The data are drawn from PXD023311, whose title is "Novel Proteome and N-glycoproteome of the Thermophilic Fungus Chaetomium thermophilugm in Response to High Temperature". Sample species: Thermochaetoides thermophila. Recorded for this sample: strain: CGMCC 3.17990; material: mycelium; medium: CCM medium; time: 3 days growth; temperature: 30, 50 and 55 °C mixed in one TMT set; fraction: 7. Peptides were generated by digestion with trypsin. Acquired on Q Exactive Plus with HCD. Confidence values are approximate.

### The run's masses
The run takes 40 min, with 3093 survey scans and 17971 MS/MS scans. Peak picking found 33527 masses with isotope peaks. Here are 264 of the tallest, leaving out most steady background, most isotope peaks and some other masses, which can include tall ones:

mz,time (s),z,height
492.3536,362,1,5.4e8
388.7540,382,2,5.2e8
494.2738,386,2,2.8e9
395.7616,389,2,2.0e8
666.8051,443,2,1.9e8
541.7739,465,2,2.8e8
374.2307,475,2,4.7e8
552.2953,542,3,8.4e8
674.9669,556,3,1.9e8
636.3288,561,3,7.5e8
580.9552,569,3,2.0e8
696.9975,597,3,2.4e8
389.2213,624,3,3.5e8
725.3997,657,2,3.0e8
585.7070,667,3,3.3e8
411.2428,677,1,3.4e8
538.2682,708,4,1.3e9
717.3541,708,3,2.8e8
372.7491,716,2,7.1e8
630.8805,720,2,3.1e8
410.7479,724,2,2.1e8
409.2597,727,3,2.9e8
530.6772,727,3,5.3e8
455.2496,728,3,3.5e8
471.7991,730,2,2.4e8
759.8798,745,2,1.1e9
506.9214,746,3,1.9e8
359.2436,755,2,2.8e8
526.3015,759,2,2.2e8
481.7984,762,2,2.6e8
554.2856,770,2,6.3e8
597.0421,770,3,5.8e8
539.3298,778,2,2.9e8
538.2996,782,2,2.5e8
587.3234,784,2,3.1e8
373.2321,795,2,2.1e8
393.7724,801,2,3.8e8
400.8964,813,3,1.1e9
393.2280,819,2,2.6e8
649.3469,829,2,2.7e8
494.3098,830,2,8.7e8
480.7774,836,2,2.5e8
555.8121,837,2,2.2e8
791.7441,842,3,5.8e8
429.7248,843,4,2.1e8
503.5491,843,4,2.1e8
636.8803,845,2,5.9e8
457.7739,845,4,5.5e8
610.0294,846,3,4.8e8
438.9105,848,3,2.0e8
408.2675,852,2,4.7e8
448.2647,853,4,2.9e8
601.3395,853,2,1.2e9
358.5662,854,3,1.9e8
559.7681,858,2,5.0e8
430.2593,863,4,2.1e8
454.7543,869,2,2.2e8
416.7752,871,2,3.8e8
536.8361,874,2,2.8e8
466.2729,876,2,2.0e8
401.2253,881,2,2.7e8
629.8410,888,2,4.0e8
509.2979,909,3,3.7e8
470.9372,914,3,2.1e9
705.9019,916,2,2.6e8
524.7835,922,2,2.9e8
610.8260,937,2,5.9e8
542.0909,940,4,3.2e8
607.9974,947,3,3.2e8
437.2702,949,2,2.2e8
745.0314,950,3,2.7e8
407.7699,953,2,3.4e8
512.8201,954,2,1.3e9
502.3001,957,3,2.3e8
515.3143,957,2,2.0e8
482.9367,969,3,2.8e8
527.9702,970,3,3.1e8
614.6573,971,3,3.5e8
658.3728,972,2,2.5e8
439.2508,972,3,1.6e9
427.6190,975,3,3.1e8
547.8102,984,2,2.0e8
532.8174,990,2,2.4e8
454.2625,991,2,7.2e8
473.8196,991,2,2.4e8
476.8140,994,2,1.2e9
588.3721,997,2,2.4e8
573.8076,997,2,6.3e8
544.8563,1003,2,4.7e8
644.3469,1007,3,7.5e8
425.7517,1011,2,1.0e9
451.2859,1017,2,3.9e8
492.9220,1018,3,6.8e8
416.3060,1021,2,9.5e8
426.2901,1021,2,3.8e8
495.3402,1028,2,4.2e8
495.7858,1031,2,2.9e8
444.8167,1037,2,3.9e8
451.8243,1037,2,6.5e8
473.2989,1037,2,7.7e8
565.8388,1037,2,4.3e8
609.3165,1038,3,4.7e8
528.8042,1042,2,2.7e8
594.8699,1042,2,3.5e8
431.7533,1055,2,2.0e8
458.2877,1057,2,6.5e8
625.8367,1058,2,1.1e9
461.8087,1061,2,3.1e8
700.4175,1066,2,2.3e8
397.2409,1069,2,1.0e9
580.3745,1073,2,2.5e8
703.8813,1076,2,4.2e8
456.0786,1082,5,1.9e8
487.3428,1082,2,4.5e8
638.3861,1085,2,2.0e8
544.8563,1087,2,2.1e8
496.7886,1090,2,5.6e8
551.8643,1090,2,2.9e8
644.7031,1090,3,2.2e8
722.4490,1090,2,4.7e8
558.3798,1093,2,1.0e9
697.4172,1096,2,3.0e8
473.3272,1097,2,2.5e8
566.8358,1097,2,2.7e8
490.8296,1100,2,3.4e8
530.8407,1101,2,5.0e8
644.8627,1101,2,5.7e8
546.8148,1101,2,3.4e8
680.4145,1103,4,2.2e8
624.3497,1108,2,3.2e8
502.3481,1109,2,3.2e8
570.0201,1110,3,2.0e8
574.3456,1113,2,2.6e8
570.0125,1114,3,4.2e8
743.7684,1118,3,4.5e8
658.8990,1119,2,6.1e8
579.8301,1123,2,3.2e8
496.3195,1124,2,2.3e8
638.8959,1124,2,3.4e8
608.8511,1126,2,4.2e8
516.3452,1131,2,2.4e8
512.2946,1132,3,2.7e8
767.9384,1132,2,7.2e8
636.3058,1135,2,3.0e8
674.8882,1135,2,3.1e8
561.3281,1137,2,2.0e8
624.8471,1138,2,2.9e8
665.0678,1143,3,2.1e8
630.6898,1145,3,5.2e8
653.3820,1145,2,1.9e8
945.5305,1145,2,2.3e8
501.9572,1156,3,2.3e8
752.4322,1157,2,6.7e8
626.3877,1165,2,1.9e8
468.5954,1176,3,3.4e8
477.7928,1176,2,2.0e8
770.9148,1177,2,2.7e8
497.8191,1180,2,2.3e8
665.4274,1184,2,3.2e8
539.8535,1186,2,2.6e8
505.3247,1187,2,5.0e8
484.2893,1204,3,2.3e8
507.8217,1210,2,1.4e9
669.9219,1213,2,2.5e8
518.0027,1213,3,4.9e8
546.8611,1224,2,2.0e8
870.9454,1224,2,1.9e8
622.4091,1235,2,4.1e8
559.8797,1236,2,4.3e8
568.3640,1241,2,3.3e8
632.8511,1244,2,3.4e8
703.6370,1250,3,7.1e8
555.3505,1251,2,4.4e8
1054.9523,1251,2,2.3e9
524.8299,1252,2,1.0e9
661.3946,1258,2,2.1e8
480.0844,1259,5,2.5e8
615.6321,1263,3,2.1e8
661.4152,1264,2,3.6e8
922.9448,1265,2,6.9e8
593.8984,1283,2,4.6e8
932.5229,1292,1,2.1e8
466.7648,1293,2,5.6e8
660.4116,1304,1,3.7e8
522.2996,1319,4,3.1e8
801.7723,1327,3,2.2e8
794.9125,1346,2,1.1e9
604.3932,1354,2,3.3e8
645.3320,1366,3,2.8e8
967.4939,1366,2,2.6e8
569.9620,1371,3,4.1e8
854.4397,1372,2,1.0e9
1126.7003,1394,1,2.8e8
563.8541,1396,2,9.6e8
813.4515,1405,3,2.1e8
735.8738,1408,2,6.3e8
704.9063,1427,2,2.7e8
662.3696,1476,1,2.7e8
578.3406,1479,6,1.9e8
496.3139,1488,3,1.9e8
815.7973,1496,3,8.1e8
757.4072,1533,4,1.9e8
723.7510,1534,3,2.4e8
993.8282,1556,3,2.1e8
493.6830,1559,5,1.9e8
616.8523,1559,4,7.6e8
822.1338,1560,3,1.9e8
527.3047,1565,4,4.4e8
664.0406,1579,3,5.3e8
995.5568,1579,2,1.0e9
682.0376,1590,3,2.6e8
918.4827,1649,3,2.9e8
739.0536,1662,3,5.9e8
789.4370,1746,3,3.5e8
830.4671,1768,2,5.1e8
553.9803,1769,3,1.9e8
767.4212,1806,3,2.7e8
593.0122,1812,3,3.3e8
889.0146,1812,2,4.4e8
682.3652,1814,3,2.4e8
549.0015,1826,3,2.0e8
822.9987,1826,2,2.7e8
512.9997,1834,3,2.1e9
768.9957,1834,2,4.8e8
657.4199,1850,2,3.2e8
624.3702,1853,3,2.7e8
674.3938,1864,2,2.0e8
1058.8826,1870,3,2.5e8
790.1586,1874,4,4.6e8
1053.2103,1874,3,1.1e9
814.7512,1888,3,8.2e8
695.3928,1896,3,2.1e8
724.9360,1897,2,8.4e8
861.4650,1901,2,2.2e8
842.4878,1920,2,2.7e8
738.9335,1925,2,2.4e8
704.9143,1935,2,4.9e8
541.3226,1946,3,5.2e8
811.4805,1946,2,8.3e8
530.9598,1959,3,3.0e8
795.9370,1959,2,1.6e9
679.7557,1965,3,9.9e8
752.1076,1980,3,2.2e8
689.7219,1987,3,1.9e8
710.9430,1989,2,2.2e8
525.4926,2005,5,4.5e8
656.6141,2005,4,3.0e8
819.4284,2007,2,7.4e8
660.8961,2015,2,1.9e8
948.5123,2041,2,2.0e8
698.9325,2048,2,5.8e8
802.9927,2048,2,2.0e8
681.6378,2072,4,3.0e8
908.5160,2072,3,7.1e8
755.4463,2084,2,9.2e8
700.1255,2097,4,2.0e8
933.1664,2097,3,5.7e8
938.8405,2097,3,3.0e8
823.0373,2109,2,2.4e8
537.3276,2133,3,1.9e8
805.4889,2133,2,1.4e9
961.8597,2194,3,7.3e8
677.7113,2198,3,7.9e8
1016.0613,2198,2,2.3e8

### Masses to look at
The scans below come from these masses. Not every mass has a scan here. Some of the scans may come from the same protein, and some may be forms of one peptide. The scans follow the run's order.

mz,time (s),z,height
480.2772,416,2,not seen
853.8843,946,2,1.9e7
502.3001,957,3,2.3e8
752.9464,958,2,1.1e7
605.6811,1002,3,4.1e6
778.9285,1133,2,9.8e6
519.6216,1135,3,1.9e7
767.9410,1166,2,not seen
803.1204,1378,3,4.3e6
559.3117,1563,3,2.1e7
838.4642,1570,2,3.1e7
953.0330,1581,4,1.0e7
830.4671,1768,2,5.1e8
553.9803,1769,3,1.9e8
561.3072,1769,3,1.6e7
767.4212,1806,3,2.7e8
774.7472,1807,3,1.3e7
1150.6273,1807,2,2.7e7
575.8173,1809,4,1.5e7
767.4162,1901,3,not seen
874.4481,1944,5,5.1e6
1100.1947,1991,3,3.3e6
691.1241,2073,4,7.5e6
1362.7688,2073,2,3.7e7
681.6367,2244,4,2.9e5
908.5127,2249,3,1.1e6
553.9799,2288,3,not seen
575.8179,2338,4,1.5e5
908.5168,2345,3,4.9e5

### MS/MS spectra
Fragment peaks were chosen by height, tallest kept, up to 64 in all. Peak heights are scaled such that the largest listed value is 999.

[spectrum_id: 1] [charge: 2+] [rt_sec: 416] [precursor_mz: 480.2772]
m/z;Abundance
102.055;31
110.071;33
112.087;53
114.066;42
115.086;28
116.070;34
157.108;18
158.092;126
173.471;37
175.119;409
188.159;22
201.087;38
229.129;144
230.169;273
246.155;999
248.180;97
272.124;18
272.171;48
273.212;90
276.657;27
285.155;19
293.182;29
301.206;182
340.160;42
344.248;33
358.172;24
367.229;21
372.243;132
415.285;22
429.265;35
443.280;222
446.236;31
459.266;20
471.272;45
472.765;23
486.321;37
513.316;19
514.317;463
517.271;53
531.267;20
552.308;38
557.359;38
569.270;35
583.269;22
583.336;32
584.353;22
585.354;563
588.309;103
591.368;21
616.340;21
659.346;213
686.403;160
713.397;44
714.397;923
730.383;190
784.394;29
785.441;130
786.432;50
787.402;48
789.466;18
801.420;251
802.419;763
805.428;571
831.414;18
Proposed sequence: (tmt)-AAAAAEAR
Estimated confidence: almost certain
Protein: Uncharacterized protein (CTHT_0009570, G0S0C9, Chaetomium thermophilum)
Peak identities:
imm. E	102.055
imm. R-NH3	112.087
y_1-H2O	157.108
y_1-NH3	158.092
y_1	175.119
int. AE	201.087
y_2-NH3	229.129
cleaved tag	230.169
y_2	246.155
int. AAE	272.124
a_1	273.212
int. AAAA	285.155
b_1	301.206
a_2	344.248
y_3-NH3	358.172
b_2	372.243
a_3	415.285
b_3	443.280
y_4	446.236
precursor-H2O 2+	471.272
a_4	486.321
b_4	514.317
y_5	517.271
a_5	557.359
b_5	585.354
y_6	588.309
y_7	659.346
a_6	686.403
b_6	714.397
b_7	785.441

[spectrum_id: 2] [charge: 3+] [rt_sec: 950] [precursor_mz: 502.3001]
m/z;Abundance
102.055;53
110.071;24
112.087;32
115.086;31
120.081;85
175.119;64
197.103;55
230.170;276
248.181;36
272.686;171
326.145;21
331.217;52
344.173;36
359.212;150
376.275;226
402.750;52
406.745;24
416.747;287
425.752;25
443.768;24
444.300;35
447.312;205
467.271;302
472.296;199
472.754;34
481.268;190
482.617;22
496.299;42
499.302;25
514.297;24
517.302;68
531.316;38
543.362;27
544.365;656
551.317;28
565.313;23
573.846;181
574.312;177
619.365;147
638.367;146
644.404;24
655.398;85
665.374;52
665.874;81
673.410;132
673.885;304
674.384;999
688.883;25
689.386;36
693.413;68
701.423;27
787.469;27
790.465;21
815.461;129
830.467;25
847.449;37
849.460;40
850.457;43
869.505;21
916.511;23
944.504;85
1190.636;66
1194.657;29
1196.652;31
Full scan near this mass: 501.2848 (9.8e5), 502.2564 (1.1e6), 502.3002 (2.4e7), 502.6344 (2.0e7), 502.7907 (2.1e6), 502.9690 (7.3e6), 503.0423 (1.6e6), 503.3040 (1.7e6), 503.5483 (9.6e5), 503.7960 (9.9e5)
Proposed sequence: (tmt)-EIFGREPAK(tmt)
Estimated confidence: almost certain
Protein: Iron-sulfur cluster biogenesis chaperone, mitochondrial (CTHT_0033740, G0S5V3, Chaetomium thermophilum)
Peak identities:
imm. E	102.055
imm. R-NH3	112.087
imm. F	120.081
cleaved tag	230.170
y_3 2+	272.686
a_1	331.217
b_1	359.212
y_1	376.275
y_5-NH3 2+	406.745
b_5 2+	416.747
y_6 2+	443.768
a_2	444.300
y_2	447.312
b_2	472.296
b_6-NH3 2+	472.754
b_6 2+	481.268
precursor-H2O 3+	496.299
y_7 2+	517.302
y_3	544.365
b_8 2+	565.313
y_8 2+	573.846
b_3	619.365
y_4-H2O	655.398
y_4	673.410
b_5-NH3	815.461
y_6-NH3	869.505
b_6-NH3	944.504

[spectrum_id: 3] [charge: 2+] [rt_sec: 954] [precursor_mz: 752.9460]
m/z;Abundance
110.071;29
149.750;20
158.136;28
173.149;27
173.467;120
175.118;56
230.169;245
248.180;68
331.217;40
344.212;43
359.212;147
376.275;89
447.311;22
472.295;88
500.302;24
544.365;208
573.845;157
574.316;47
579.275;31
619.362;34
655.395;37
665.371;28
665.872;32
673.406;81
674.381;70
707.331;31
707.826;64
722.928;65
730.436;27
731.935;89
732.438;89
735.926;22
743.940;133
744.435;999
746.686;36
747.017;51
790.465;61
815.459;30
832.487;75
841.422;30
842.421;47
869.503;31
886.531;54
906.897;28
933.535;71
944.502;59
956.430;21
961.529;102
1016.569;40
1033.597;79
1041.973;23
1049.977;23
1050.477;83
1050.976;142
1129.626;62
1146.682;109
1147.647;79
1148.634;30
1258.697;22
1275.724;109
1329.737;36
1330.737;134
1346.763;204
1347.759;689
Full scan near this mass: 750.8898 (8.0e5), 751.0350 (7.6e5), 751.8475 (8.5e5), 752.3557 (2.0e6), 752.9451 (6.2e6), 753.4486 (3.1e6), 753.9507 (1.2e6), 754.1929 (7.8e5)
Same neutral mass as scan 2, at another charge and at about the same time. Shared peaks include scan 2's b_1, b_2, b_3, y_1, y_2, y_3, y_4 and y_8 2+.
Proposed sequence: (tmt)-EIFGREPAK(tmt)
Estimated confidence: almost certain
Protein: Iron-sulfur cluster biogenesis chaperone, mitochondrial (CTHT_0033740, G0S5V3, Chaetomium thermophilum)
Peak identities:
cleaved tag	230.169
a_1	331.217
b_1	359.212
y_1	376.275
y_2	447.311
b_2	472.295
y_3	544.365
y_8 2+	573.845
b_3	619.362
y_4-H2O	655.395
y_4	673.406
precursor-H2O 2+	743.940
precursor-NH3 2+	744.435
b_5-NH3	815.459
b_5	832.487
y_6-NH3	869.503
y_6	886.531
a_6	933.535
b_6-NH3	944.502
b_6	961.529
y_7-NH3	1016.569
y_7	1033.597
b_8	1129.626
y_8	1146.682

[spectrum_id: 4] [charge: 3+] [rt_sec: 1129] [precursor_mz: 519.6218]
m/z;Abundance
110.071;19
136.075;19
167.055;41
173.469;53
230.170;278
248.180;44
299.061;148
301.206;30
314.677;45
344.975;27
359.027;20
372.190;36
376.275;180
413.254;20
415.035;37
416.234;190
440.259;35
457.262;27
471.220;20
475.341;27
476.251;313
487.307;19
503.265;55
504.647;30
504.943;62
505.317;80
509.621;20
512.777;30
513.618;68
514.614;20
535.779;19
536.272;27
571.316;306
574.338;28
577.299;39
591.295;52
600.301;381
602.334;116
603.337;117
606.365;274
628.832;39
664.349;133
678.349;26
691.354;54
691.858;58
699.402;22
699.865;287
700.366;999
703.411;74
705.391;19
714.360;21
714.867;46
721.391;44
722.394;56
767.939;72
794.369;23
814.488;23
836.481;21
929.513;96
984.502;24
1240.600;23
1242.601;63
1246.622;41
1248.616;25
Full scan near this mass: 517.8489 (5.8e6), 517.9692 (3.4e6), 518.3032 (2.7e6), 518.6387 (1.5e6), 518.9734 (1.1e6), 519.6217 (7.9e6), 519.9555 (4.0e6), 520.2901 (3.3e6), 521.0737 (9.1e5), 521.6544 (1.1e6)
Proposed sequence: (tmt)-ADSVVLDTEK(tmt) + a sodium ion in place of a proton (+21.982 Da) (site open)
Estimated confidence: highly likely
Protein: Iron-sulfur cluster biogenesis chaperone, mitochondrial (CTHT_0033740, G0S5V3, Chaetomium thermophilum)
Peak identities:
cleaved tag	230.170
b_1	301.206
y_4 2+	372.190
y_1	376.275
b_2	416.234
y_2-H2O	487.307
b_3	503.265
y_2	505.317
precursor-H2O 3+	513.618
y_8 2+	571.316
a_4	574.338
b_4	602.334
y_3	606.365
y_9 2+	628.832
b_6	814.488

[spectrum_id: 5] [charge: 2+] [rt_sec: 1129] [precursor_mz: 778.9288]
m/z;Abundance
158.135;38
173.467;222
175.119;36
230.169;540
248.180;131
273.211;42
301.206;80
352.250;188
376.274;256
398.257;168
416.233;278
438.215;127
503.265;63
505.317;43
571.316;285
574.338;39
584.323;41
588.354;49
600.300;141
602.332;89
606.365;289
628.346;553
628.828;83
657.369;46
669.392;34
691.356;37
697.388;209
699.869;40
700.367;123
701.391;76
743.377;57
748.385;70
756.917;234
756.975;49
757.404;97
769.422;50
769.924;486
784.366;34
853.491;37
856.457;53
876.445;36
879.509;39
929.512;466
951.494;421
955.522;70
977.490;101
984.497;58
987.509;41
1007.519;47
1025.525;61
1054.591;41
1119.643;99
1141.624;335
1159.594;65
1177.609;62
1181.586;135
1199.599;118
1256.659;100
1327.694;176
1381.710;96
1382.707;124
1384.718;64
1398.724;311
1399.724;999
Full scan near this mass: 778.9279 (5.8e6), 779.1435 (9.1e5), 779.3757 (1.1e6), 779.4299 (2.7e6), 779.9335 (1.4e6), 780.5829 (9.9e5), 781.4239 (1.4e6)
The same neutral mass as scan 4, at another charge and at about the same time. Recurring here: that scan's b_2, b_3, b_4, y_1, y_2, y_3, y_8 2+ and y_9 2+.
Proposed sequence: (tmt)-ADSVVLDTEK(tmt) with a sodium ion in place of a proton (+21.982 Da) (unlocalised)
Estimated confidence: highly likely
Protein: Iron-sulfur cluster biogenesis chaperone, mitochondrial (CTHT_0033740, G0S5V3, Chaetomium thermophilum)
Peak identities:
cleaved tag	230.169
a_1	273.211
b_1	301.206
y_1	376.274
b_2	416.233
b_3	503.265
y_2	505.317
y_8 2+	571.316
a_4	574.338
b_4-H2O	584.323
y_3-H2O	588.354
b_4	602.332
y_3	606.365
y_9 2+	628.828
y_4	743.377
precursor-H2O 2+	769.924
y_5	856.457
b_7	951.494
y_6	955.522
y_7	1054.591
y_8	1141.624
b_9	1181.586
y_9	1256.659

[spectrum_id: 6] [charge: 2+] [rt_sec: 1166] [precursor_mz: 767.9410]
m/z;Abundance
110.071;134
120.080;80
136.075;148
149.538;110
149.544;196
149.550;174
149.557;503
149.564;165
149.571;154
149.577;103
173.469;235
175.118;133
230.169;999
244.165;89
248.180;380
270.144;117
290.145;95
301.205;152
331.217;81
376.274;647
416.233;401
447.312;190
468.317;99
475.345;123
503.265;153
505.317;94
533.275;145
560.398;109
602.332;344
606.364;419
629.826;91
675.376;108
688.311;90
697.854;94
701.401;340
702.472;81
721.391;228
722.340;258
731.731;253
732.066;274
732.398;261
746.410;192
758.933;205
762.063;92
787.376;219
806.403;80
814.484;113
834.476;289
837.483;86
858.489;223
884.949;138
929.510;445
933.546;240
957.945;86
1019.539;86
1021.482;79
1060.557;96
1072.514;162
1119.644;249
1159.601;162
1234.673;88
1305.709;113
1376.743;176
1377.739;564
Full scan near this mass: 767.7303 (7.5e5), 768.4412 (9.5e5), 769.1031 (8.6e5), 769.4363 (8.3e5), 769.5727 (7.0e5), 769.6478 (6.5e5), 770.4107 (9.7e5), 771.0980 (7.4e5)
Relative to scan 5, this peptide measures about 21.98 Da lighter. Shared peaks include scan 5's b_1, b_2, b_3, b_4, y_1, y_2 and y_3. Shifted by that mass: that scan's b_7 to 929.510, b_9 to 1159.601, y_4 to 721.391, y_5 to 834.476, y_6 to 933.546.
Proposed sequence: (tmt)-ADSVVLDTEK(tmt)
Estimated confidence: almost certain
Protein: Iron-sulfur cluster biogenesis chaperone, mitochondrial (CTHT_0033740, G0S5V3, Chaetomium thermophilum)
Peak identities:
cleaved tag	230.169
b_1	301.205
y_1	376.274
b_2	416.233
b_3	503.265
y_2	505.317
b_4	602.332
y_3	606.364
b_5	701.401
y_4	721.391
precursor-H2O 2+	758.933
b_6	814.484
y_5	834.476
b_7	929.510
y_6	933.546
y_8	1119.644
b_9	1159.601
y_9	1234.673

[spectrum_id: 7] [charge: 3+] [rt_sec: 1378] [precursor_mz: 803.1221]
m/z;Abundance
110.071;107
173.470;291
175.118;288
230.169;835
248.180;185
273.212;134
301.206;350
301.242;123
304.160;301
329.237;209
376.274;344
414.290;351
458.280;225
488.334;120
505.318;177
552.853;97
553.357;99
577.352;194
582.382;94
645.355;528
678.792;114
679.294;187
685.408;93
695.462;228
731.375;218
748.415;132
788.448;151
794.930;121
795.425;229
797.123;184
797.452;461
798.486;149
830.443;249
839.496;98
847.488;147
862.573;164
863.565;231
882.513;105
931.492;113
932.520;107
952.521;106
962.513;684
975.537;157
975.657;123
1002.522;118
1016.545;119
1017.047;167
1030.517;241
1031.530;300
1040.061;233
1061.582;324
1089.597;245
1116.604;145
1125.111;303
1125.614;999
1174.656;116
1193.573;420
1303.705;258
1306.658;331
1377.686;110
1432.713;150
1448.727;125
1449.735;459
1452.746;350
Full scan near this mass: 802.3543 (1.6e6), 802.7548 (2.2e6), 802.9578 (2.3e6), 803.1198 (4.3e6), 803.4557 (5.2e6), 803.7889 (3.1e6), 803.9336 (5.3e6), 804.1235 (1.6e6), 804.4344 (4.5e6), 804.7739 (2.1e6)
Proposed sequence: (tmt)-VQ(deam)SGEVTATAEEIK(tmt)EK(tmt)
Estimated confidence: almost certain
Protein: Iron-sulfur cluster biogenesis chaperone, mitochondrial (CTHT_0033740, G0S5V3, Chaetomium thermophilum)
Peak identities:
cleaved tag	230.169
a_1	301.242
b_1	329.237
y_1	376.274
b_2	458.280
y_4 2+	488.334
y_2	505.318
y_5 2+	552.853
y_5 2+ isotope	553.357
b_5	731.375
precursor-H2O 3+	797.123
precursor-NH3 3+	797.452
b_6	830.443
y_3	862.573
b_7	931.492
y_14 2+	975.537
y_4	975.657
b_8	1002.522
b_15 2+	1016.545
b_15 2+ isotope	1017.047
y_15 2+	1040.061

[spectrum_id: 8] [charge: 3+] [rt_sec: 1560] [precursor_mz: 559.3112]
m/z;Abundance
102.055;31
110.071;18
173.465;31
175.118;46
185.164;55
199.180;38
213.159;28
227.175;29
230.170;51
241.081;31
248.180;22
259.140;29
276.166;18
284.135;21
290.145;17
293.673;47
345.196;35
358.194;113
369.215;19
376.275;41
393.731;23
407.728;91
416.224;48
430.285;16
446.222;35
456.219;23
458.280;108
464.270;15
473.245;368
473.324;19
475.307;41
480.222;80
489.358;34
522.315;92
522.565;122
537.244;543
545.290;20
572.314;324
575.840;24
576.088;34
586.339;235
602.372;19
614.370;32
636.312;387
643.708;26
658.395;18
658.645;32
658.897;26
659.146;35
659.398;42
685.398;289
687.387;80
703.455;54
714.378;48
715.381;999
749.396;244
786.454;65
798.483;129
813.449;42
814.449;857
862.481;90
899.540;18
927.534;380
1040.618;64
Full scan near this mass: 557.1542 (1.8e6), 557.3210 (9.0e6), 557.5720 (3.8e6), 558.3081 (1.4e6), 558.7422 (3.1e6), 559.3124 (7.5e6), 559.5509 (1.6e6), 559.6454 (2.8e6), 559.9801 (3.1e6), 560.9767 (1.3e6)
Proposed sequence: (tmt)-DIQEVILVGGM(ox)TR
Estimated confidence: almost certain
Protein: Iron-sulfur cluster biogenesis chaperone, mitochondrial (CTHT_0033740, G0S5V3, Chaetomium thermophilum)
Peak identities:
imm. E	102.055
y_1	175.118
int. VI-CO	185.164
int. IL-CO	199.180
int. VI	213.159
int. IL	227.175
cleaved tag	230.170
y_2-NH3	259.140
y_2	276.166
b_1	345.196
y_4-CH4SO	416.224
a_2	430.285
b_2	458.280
y_5-CH4SO	473.245
y_4	480.222
y_5	537.244
y_6-CH4SO	572.314
b_3	586.339
y_6	636.312
y_7-CH4SO	685.398
a_4	687.387
b_4	715.381
y_7	749.396
a_5	786.454
y_8-CH4SO	798.483
b_5	814.449
y_8	862.481
a_6	899.540
b_6	927.534
b_7	1040.618

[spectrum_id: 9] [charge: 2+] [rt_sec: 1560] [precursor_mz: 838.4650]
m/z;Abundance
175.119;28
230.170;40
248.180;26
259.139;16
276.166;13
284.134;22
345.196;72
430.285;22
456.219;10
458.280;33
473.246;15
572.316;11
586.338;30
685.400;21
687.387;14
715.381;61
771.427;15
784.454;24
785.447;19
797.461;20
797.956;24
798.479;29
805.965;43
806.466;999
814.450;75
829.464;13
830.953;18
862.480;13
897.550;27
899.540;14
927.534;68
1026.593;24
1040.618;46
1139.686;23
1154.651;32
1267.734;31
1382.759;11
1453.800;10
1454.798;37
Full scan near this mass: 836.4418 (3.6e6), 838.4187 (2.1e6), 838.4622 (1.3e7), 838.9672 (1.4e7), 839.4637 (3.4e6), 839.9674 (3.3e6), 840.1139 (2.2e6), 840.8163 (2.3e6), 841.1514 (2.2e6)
Same neutral mass as scan 8, in a different charge state and at about the same time. The peaks in common include that scan's b_3, b_4, b_5, b_6, b_7, y_1, y_2 and y_8.
Proposed sequence: (tmt)-DIQEVILVGGM(ox)TR
Estimated confidence: almost certain
Protein: Iron-sulfur cluster biogenesis chaperone, mitochondrial (CTHT_0033740, G0S5V3, Chaetomium thermophilum)
Peak identities:
y_1	175.119
cleaved tag	230.170
y_2-NH3	259.139
y_2	276.166
b_1	345.196
a_2	430.285
b_2	458.280
y_5-CH4SO	473.246
y_6-CH4SO	572.316
b_3	586.338
y_7-CH4SO	685.400
a_4	687.387
b_4	715.381
y_8-CH4SO	798.479
precursor-CH4SO 2+	806.466
b_5	814.450
precursor-H2O 2+	829.464
y_8	862.480
y_9-CH4SO	897.550
a_6	899.540
b_6	927.534
y_10-CH4SO	1026.593
b_7	1040.618
b_8	1139.686
y_11-CH4SO	1154.651
y_12-CH4SO	1267.734
b_11-H2O	1382.759

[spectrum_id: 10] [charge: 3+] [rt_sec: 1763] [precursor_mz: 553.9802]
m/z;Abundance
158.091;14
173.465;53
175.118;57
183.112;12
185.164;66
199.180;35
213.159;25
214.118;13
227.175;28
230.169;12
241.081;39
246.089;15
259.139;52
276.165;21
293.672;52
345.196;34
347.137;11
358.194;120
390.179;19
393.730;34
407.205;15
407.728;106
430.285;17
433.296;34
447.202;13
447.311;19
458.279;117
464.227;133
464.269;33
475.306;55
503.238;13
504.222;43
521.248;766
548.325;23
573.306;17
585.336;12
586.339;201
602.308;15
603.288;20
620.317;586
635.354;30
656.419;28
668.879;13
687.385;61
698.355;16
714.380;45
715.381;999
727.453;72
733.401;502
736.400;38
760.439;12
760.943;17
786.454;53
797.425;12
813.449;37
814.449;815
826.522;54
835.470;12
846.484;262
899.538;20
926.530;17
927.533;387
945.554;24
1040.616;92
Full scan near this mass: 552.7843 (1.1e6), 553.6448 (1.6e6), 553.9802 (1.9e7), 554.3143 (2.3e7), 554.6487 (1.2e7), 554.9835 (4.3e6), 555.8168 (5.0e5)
Against scan 8, the neutral mass is about 15.99 Da lighter. Recurring here: scan 8's b_2, b_3, b_4, b_5, b_6, b_7, y_1 and y_2. Moved by the same mass: scan 8's y_4 to 464.227, y_5 to 521.248, y_6 to 620.317, y_7 to 733.401, y_8 to 846.484.
Proposed sequence: (tmt)-DIQEVILVGGMTR
Estimated confidence: almost certain
Protein: Iron-sulfur cluster biogenesis chaperone, mitochondrial (CTHT_0033740, G0S5V3, Chaetomium thermophilum)
Peak identities:
y_1-NH3	158.091
y_1	175.118
int. VI-CO	185.164
int. IL-CO	199.180
int. VI	213.159
int. VGG	214.118
int. IL	227.175
cleaved tag	230.169
int. GGM	246.089
y_2-NH3	259.139
y_2	276.165
b_1	345.196
int. GGMT	347.137
y_3-NH3	390.179
y_3	407.205
a_2	430.285
y_4-NH3	447.202
b_2	458.279
y_4	464.227
y_5-H2O	503.238
y_5-NH3	504.222
y_5	521.248
b_3	586.339
y_6-H2O	602.308
y_6-NH3	603.288
y_6	620.317
a_4	687.385
b_4-NH3	698.355
b_4	715.381
y_7	733.401
a_5	786.454
b_5-NH3	797.425
b_5	814.449
y_8	846.484
a_6	899.538
b_6	927.533
y_9	945.554
b_7	1040.616

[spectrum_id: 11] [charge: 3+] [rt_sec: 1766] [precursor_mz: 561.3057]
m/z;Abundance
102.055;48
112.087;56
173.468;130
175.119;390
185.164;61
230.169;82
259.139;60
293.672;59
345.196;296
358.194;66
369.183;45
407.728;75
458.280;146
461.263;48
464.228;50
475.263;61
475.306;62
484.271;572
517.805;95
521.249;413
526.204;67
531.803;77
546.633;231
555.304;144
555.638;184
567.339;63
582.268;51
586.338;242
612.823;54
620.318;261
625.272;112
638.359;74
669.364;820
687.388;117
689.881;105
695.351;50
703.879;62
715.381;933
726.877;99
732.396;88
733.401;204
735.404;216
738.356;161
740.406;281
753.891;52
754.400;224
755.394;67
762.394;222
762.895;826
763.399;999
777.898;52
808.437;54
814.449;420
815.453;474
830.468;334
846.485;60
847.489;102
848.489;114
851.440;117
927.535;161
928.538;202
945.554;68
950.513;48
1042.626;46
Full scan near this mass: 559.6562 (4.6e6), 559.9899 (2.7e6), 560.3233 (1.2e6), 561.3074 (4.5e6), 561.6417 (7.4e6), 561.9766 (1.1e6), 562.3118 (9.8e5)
Against scan 10, this peptide measures about 21.98 Da heavier. Recurring here: scan 10's b_3, y_1, y_4, y_5, y_6, y_7, y_8 and y_9.
Proposed sequence: (tmt)-DIQEVILVGGMTR with a sodium ion in place of a proton (+21.982 Da) (unlocalised)
Estimated confidence: highly likely
Protein: Iron-sulfur cluster biogenesis chaperone, mitochondrial (CTHT_0033740, G0S5V3, Chaetomium thermophilum)
Peak identities:
imm. R-NH3	112.087
y_1	175.119
cleaved tag	230.169
y_2-NH3	259.139
b_1	345.196
b_2	458.280
y_4	464.228
y_5	521.249
precursor-H2O 3+	555.304
precursor-NH3 3+	555.638
b_3	586.338
y_11 2+	612.823
y_6	620.318
y_12 2+	669.364
y_7	733.401
y_8	846.485
y_9-H2O	927.535
y_9	945.554

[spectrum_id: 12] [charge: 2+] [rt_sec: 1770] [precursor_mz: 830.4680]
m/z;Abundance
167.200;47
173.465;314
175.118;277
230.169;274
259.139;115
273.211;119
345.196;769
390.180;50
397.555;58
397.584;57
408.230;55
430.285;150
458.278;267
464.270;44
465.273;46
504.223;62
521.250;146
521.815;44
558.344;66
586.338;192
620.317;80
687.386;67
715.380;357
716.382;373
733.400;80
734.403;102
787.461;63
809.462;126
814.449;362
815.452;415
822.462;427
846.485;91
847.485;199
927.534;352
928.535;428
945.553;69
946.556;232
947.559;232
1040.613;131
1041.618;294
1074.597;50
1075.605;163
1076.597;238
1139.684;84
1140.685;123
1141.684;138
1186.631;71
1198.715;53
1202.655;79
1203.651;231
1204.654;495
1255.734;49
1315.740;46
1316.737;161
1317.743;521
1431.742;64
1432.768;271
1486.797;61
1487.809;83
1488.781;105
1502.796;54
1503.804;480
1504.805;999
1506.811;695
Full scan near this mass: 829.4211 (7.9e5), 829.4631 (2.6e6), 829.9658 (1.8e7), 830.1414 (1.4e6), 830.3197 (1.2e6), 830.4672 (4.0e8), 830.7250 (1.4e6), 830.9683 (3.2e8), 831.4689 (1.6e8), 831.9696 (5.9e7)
Same neutral mass as scan 10, at another charge and at about the same time. Recurring here: that scan's b_6, b_7, y_1, y_5, y_6, y_7, y_8 and y_9.
Proposed sequence: (tmt)-DIQEVILVGGMTR
Estimated confidence: almost certain
Protein: Iron-sulfur cluster biogenesis chaperone, mitochondrial (CTHT_0033740, G0S5V3, Chaetomium thermophilum)
Peak identities:
y_1	175.118
cleaved tag	230.169
y_2-NH3	259.139
b_1	345.196
y_3-NH3	390.180
a_2	430.285
b_2	458.278
y_9-H2O 2+	464.270
y_5-NH3	504.223
y_5	521.250
a_3	558.344
b_3	586.338
y_6	620.317
a_4	687.386
b_4	715.380
y_7	733.400
b_5	814.449
y_8	846.485
b_6	927.534
y_9	945.553
b_7	1040.613
y_10	1074.597
b_8	1139.684
y_11	1202.655
y_12	1315.740

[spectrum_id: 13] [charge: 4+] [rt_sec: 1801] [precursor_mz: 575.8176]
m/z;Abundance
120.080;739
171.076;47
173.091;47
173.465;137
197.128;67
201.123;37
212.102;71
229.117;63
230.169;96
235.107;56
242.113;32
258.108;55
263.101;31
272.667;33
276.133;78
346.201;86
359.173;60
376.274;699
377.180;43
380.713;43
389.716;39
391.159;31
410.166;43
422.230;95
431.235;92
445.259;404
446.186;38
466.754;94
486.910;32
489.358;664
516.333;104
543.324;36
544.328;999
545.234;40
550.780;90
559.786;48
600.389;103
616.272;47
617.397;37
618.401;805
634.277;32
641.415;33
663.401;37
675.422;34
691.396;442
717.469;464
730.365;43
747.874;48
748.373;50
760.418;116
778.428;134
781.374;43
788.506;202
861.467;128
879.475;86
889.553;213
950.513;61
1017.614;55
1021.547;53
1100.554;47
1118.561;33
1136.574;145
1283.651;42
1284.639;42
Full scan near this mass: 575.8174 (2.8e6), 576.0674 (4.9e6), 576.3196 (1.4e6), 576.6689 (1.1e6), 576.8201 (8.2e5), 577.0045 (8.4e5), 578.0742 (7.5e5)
Proposed sequence: (tmt)-SQVFSTAADFQTAVEIK(tmt)
Estimated confidence: almost certain
Protein: Iron-sulfur cluster biogenesis chaperone, mitochondrial (CTHT_0033740, G0S5V3, Chaetomium thermophilum)
Peak identities:
imm. F	120.080
int. TA	173.091
int. VE-CO	201.123
int. VE	229.117
cleaved tag	230.169
int. FS	235.107
int. AAD	258.108
int. DF	263.101
int. FQ	276.133
int. FQT-H2O	359.173
y_1	376.274
int. FQT	377.180
int. DFQ	391.159
b_2	445.259
y_2	489.358
a_3	516.333
b_3	544.328
y_3-H2O	600.389
y_3	618.401
a_4	663.401
b_4	691.396
y_4	717.469
b_5-H2O	760.418
b_5	778.428
y_5	788.506
b_6-H2O	861.467
b_6	879.475
y_6	889.553
b_7	950.513
y_7	1017.614
b_8	1021.547
b_9-H2O	1118.561
b_9	1136.574
b_10	1283.651

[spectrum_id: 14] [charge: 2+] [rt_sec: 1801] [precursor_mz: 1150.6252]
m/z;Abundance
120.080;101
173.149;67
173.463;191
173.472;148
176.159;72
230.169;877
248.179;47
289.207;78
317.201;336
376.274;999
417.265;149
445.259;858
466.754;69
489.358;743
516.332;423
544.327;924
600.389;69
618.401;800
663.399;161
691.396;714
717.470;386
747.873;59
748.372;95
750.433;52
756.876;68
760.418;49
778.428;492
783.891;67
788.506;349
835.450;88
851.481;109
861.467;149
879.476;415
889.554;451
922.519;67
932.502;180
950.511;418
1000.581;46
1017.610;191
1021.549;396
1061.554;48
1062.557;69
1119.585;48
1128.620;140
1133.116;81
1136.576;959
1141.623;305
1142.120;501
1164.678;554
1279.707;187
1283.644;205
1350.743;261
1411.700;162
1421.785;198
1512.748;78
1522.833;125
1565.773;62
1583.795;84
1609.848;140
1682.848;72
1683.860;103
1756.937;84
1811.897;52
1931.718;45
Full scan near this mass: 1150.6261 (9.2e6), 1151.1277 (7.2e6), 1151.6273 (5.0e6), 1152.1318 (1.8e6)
The same neutral mass as scan 13, at another charge and at about the same time. Shared peaks include scan 13's b_10, y_1, y_2, y_3, y_4, y_5, y_6 and y_7.
Proposed sequence: (tmt)-SQVFSTAADFQTAVEIK(tmt)
Estimated confidence: almost certain
Protein: Iron-sulfur cluster biogenesis chaperone, mitochondrial (CTHT_0033740, G0S5V3, Chaetomium thermophilum)
Peak identities:
imm. F	120.080
cleaved tag	230.169
a_1	289.207
b_1	317.201
y_1	376.274
a_2	417.265
b_2	445.259
y_2	489.358
a_3	516.332
b_3	544.327
y_3-H2O	600.389
y_3	618.401
a_4	663.399
b_4	691.396
y_4	717.470
a_5	750.433
b_5-H2O	760.418
b_5	778.428
y_5	788.506
a_6	851.481
b_6-H2O	861.467
b_6	879.476
y_6	889.554
a_7	922.519
b_7-H2O	932.502
b_7	950.511
y_7-NH3	1000.581
y_7	1017.610
b_8	1021.549
b_9	1136.576
precursor-H2O 2+	1141.623
precursor-NH3 2+	1142.120
y_8	1164.678
y_9	1279.707
b_10	1283.644
y_10	1350.743
b_11	1411.700
y_11	1421.785
b_12	1512.748
y_12	1522.833
b_13-H2O	1565.773
b_13	1583.795
y_13	1609.848
b_14	1682.848
b_14 isotope	1683.860
y_14	1756.937
b_15	1811.897

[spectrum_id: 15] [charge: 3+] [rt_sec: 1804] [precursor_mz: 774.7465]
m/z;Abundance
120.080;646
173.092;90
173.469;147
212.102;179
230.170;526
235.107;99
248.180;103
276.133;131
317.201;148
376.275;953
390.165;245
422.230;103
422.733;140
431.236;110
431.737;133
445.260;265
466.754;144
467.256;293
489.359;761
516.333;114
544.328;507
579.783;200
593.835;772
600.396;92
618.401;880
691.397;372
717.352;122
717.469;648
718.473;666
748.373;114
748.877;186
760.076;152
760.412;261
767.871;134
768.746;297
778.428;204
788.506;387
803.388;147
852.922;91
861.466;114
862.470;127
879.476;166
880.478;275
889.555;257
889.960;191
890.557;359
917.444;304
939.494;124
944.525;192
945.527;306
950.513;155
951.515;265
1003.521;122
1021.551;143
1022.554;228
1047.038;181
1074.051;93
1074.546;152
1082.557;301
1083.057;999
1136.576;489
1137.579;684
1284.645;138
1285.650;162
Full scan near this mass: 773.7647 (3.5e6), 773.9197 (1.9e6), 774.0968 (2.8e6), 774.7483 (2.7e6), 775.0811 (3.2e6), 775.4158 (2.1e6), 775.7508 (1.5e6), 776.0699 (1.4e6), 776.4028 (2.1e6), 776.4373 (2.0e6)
Proposed sequence: unidentified

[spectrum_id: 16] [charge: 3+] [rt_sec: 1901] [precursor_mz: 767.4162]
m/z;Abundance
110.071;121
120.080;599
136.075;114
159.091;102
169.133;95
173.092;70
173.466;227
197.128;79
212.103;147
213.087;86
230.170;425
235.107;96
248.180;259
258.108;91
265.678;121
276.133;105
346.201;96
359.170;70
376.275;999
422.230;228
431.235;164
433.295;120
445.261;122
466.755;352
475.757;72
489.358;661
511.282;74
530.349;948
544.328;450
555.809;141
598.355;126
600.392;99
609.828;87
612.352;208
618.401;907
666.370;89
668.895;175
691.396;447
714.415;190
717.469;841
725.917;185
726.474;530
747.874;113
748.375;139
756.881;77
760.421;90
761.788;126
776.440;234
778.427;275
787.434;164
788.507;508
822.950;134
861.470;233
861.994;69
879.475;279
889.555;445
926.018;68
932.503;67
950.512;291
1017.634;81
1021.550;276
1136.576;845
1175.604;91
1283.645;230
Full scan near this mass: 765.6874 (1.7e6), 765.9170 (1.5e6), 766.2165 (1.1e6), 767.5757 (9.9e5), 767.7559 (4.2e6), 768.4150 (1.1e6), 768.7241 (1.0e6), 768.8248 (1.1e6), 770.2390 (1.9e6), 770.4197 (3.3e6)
The same neutral mass as scan 14, in a different charge state, but 2 min later. Recurring here: that scan's b_9, b_10, y_1, y_2, y_3, y_4, y_5 and y_6.
Proposed sequence: (tmt)-SQVFSTAADFQTAVEIK(tmt)
Estimated confidence: highly likely
Protein: Iron-sulfur cluster biogenesis chaperone, mitochondrial (CTHT_0033740, G0S5V3, Chaetomium thermophilum)
Peak identities:
imm. F	120.080
int. TA	173.092
cleaved tag	230.170
int. FS	235.107
int. AAD	258.108
int. FQ	276.133
y_1	376.275
b_2	445.261
y_2	489.358
b_3	544.328
y_3-H2O	600.392
y_3	618.401
b_4	691.396
y_4	717.469
b_5-H2O	760.421
b_5	778.427
y_5	788.507
b_6-H2O	861.470
b_6	879.475
y_6	889.555
b_7-H2O	932.503
b_7	950.512
b_8	1021.550
b_9	1136.576
b_10	1283.645

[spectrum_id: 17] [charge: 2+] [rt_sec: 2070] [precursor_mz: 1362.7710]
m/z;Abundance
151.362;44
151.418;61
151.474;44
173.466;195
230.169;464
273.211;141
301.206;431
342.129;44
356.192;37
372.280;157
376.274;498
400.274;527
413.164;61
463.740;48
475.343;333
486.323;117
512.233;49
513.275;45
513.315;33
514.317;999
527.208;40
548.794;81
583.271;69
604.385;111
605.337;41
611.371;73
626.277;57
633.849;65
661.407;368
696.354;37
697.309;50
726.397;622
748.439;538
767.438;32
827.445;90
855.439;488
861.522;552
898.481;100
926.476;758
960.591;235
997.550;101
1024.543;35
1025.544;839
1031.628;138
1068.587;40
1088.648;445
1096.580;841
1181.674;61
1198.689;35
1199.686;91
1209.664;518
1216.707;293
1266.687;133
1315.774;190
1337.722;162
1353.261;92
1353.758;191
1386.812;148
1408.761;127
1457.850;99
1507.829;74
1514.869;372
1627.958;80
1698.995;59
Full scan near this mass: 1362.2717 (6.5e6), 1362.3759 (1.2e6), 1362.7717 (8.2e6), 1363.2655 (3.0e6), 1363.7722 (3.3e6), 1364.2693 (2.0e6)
Proposed sequence: (tmt)-AVNPDEAVAIGAAVQGAVLSGEVK(tmt) at M+1
Estimated confidence: almost certain
Protein: Iron-sulfur cluster biogenesis chaperone, mitochondrial (CTHT_0033740, G0S5V3, Chaetomium thermophilum)
Peak identities:
cleaved tag	230.169
a_1	273.211
b_1	301.206
int. PDE	342.129
int. AVQG	356.192
a_2	372.280
y_1	376.274
b_2	400.274
int. PDEA	413.164
y_2	475.343
a_3	486.323
int. PDEAV	512.233
b_3	514.317
int. PDEAVA	583.271
y_3	604.385
b_4	611.371
y_4	661.407
b_5	726.397
y_5	748.439
a_6	827.445
b_6	855.439
y_6	861.522
a_7	898.481
b_7	926.476
y_7	960.591
a_8	997.550
b_8	1025.544
y_8	1031.628
a_9	1068.587
y_9	1088.648
b_9	1096.580
a_10	1181.674
y_10-H2O	1198.689
y_10-NH3	1199.686
b_10	1209.664
y_10	1216.707
b_11	1266.687
y_11	1315.774
b_12	1337.722
precursor-H2O 2+	1353.261
precursor-NH3 2+	1353.758
y_12	1386.812
b_13	1408.761
y_13	1457.850
b_14	1507.829
y_14	1514.869
y_15	1627.958
y_16	1698.995

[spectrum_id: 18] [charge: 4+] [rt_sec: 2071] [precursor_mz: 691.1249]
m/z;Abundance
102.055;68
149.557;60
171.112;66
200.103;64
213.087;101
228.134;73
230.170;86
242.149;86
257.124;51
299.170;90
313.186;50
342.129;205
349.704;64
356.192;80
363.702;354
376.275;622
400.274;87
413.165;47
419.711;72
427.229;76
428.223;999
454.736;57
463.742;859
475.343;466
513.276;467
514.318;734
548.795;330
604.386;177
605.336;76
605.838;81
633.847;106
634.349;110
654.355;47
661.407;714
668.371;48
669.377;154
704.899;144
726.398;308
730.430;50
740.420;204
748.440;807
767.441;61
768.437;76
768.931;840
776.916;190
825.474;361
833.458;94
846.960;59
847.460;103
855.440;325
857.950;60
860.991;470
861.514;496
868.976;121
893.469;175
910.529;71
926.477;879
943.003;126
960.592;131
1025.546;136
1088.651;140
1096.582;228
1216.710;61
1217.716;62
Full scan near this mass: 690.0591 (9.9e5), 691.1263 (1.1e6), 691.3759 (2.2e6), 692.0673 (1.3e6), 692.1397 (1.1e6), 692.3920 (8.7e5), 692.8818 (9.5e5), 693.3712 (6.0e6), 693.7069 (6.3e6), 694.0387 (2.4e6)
Proposed sequence: unidentified

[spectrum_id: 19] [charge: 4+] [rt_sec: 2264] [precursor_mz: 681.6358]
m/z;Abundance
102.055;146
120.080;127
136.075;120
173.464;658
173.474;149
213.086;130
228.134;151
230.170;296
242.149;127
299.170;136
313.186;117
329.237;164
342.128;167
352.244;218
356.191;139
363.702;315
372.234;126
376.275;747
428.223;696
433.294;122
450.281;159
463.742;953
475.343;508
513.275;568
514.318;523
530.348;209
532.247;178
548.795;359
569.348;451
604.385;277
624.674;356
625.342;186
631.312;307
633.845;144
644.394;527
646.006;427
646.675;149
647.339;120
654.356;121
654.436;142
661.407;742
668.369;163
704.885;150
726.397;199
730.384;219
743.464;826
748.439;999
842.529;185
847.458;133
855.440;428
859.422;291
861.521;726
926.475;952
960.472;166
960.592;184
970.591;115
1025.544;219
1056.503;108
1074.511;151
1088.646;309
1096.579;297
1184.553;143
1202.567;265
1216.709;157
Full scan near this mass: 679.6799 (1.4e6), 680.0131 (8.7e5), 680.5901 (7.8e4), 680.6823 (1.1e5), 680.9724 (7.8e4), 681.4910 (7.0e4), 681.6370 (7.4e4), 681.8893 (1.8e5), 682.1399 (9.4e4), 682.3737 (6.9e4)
Proposed sequence: (tmt)-AVNPDEAVAIGAAVQGAVLSGEVK(tmt)
Estimated confidence: almost certain
Protein: Iron-sulfur cluster biogenesis chaperone, mitochondrial (CTHT_0033740, G0S5V3, Chaetomium thermophilum)
Peak identities:
imm. E	102.055
int. GAV	228.134
cleaved tag	230.170
int. AVA	242.149
int. AVQ	299.170
int. AIGA	313.186
int. PDE	342.128
int. AVQG	356.191
y_1	376.275
y_2	475.343
b_3	514.318
y_3	604.385
y_4	661.407
b_5	726.397
y_5	748.439
b_6	855.440
y_6	861.521
b_7	926.475
y_7	960.592
b_8	1025.544
y_9	1088.646
b_9	1096.579
y_10	1216.709

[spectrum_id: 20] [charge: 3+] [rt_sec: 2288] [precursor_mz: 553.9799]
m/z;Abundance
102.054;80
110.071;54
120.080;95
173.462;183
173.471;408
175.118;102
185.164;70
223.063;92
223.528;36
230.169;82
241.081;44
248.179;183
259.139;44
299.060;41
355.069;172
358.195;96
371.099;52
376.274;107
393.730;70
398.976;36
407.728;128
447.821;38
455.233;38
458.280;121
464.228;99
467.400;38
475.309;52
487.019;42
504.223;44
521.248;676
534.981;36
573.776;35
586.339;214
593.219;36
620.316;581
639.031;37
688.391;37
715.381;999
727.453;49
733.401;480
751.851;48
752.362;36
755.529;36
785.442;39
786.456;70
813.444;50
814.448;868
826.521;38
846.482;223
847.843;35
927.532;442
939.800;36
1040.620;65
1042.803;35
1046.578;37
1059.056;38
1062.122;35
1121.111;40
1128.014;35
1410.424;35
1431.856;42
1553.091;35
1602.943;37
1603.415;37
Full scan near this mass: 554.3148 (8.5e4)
Same precursor as scan 10, but 9 min later. Shared peaks include that scan's b_6, b_7, y_1, y_4, y_5, y_6, y_7 and y_8.
Proposed sequence: (tmt)-DIQEVILVGGMTR
Estimated confidence: almost certain
Protein: Iron-sulfur cluster biogenesis chaperone, mitochondrial (CTHT_0033740, G0S5V3, Chaetomium thermophilum)
Peak identities:
imm. E	102.054
y_1	175.118
cleaved tag	230.169
y_2-NH3	259.139
y_7-H2O 2+	358.195
b_2	458.280
y_4	464.228
y_5-NH3	504.223
y_5	521.248
b_3	586.339
y_6	620.316
b_4	715.381
y_7	733.401
a_5	786.456
b_5	814.448
y_8	846.482
b_6	927.532
b_7	1040.620

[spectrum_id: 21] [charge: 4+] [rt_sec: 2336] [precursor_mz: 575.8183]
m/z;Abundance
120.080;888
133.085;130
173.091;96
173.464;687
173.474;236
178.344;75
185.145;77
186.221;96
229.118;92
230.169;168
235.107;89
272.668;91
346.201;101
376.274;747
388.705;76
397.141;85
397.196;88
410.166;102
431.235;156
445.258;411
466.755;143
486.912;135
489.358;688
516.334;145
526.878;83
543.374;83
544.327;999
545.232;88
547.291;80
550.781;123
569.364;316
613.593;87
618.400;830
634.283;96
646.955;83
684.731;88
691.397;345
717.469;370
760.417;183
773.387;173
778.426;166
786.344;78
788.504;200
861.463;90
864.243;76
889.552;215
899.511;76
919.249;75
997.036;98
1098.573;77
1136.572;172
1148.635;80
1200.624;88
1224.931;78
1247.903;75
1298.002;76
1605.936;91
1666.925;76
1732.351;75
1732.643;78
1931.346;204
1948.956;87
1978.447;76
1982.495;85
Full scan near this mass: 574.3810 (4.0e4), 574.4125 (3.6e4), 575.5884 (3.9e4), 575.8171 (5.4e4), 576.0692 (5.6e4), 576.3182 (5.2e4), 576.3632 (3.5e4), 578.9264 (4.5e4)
Same precursor as scan 13, but 9 min later. Shared peaks include scan 13's b_5, b_9, y_1, y_2, y_3, y_4, y_5 and y_6.
Proposed sequence: (tmt)-SQVFSTAADFQTAVEIK(tmt)
Estimated confidence: almost certain
Protein: Iron-sulfur cluster biogenesis chaperone, mitochondrial (CTHT_0033740, G0S5V3, Chaetomium thermophilum)
Peak identities:
imm. F	120.080
int. TA	173.091
int. VE	229.118
cleaved tag	230.169
int. FS	235.107
y_1	376.274
b_2	445.258
y_2	489.358
a_3	516.334
b_3	544.327
y_3	618.400
b_4	691.397
y_4	717.469
b_5-H2O	760.417
b_5	778.426
y_5	788.504
b_6-H2O	861.463
y_6	889.552
b_9	1136.572

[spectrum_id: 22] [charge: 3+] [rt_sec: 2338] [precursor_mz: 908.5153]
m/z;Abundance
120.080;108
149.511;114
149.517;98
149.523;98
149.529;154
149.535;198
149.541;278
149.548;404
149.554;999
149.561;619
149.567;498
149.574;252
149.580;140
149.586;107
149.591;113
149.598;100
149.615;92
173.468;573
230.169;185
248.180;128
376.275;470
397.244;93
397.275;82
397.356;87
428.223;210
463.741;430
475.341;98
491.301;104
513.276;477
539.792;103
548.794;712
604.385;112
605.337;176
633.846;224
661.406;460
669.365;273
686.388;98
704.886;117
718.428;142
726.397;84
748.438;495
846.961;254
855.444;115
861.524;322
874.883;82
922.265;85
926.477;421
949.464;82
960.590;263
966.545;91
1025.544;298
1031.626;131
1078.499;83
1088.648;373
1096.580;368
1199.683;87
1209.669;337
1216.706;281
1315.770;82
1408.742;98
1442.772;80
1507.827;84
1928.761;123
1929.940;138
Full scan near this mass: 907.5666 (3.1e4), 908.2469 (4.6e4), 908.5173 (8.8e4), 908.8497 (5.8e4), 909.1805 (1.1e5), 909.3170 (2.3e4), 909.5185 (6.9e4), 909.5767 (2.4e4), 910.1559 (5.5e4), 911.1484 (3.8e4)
The same neutral mass as scan 19, in a different charge state. Shared peaks include that scan's y_2, y_3, y_4, y_5, y_6, y_7, y_9 and y_10.
Proposed sequence: (tmt)-AVNPDEAVAIGAAVQGAVLSGEVK(tmt)
Estimated confidence: almost certain
Protein: Iron-sulfur cluster biogenesis chaperone, mitochondrial (CTHT_0033740, G0S5V3, Chaetomium thermophilum)
Peak identities:
cleaved tag	230.169
y_1	376.275
y_2	475.341
y_3	604.385
y_4	661.406
b_5	726.397
y_5	748.438
b_6	855.444
y_6	861.524
b_7	926.477
y_7	960.590
b_8	1025.544
y_8	1031.626
y_9	1088.648
b_9	1096.580
y_10-NH3	1199.683
b_10	1209.669
y_10	1216.706
y_11	1315.770
b_14	1507.827

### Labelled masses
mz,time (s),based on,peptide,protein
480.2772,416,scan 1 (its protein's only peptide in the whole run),(tmt)-AAAAAEAR,Uncharacterized protein (G0S0C9) (rests on one peptide)
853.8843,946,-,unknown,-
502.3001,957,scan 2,(tmt)-EIFGREPAK(tmt),"Iron-sulfur cluster biogenesis chaperone, mitochondrial (G0S5V3)"
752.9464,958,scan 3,(tmt)-EIFGREPAK(tmt),"Iron-sulfur cluster biogenesis chaperone, mitochondrial (G0S5V3)"
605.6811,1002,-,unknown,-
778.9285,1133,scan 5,"(tmt)-ADSVVLDTEK(tmt) plus a sodium ion in place of a proton (+21.982 Da), site not determined","Iron-sulfur cluster biogenesis chaperone, mitochondrial (G0S5V3)"
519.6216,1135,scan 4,(tmt)-ADSVVLDTEK(tmt) with a sodium ion in place of a proton (+21.982 Da); the site is not settled,"Iron-sulfur cluster biogenesis chaperone, mitochondrial (G0S5V3)"
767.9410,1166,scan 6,(tmt)-ADSVVLDTEK(tmt),"Iron-sulfur cluster biogenesis chaperone, mitochondrial (G0S5V3)"
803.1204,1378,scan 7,(tmt)-VQ(deam)SGEVTATAEEIK(tmt)EK(tmt),"Iron-sulfur cluster biogenesis chaperone, mitochondrial (G0S5V3)"
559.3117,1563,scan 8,(tmt)-DIQEVILVGGM(ox)TR,"Iron-sulfur cluster biogenesis chaperone, mitochondrial (G0S5V3)"
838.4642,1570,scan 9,(tmt)-DIQEVILVGGM(ox)TR,"Iron-sulfur cluster biogenesis chaperone, mitochondrial (G0S5V3)"
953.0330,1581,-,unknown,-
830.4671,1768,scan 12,(tmt)-DIQEVILVGGMTR,"Iron-sulfur cluster biogenesis chaperone, mitochondrial (G0S5V3)"
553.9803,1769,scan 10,(tmt)-DIQEVILVGGMTR,"Iron-sulfur cluster biogenesis chaperone, mitochondrial (G0S5V3)"
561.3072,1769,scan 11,"(tmt)-DIQEVILVGGMTR and a sodium ion in place of a proton (+21.982 Da), position not fixed by the fragments","Iron-sulfur cluster biogenesis chaperone, mitochondrial (G0S5V3)"
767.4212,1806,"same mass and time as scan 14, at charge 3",(tmt)-SQVFSTAADFQTAVEIK(tmt),"Iron-sulfur cluster biogenesis chaperone, mitochondrial (G0S5V3)"
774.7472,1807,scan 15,unknown,-
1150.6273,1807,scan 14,(tmt)-SQVFSTAADFQTAVEIK(tmt),"Iron-sulfur cluster biogenesis chaperone, mitochondrial (G0S5V3)"
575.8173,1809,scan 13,(tmt)-SQVFSTAADFQTAVEIK(tmt),"Iron-sulfur cluster biogenesis chaperone, mitochondrial (G0S5V3)"
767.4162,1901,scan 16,(tmt)-SQVFSTAADFQTAVEIK(tmt),"Iron-sulfur cluster biogenesis chaperone, mitochondrial (G0S5V3)"
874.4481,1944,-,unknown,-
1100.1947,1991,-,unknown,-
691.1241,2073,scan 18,unknown,-
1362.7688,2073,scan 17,(tmt)-AVNPDEAVAIGAAVQGAVLSGEVK(tmt) at M+1,"Iron-sulfur cluster biogenesis chaperone, mitochondrial (G0S5V3)"
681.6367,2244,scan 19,(tmt)-AVNPDEAVAIGAAVQGAVLSGEVK(tmt),"Iron-sulfur cluster biogenesis chaperone, mitochondrial (G0S5V3)"
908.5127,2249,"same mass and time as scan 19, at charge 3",(tmt)-AVNPDEAVAIGAAVQGAVLSGEVK(tmt),"Iron-sulfur cluster biogenesis chaperone, mitochondrial (G0S5V3)"
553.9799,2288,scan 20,(tmt)-DIQEVILVGGMTR,"Iron-sulfur cluster biogenesis chaperone, mitochondrial (G0S5V3)"
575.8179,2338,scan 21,(tmt)-SQVFSTAADFQTAVEIK(tmt),"Iron-sulfur cluster biogenesis chaperone, mitochondrial (G0S5V3)"
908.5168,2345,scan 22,(tmt)-AVNPDEAVAIGAAVQGAVLSGEVK(tmt),"Iron-sulfur cluster biogenesis chaperone, mitochondrial (G0S5V3)"

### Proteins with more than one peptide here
- Scans 2, 3, 4, 5, 6, 7, 8, 9, 10, 11, 12, 13, 14, 16, 17, 19, 20, 21 and 22: 6 peptides of Iron-sulfur cluster biogenesis chaperone, mitochondrial (CTHT_0033740, G0S5V3, Chaetomium thermophilum). These scans cover residues 367-379, 389-421, 457-473, 573-582 and 613-628 of its 663 residues.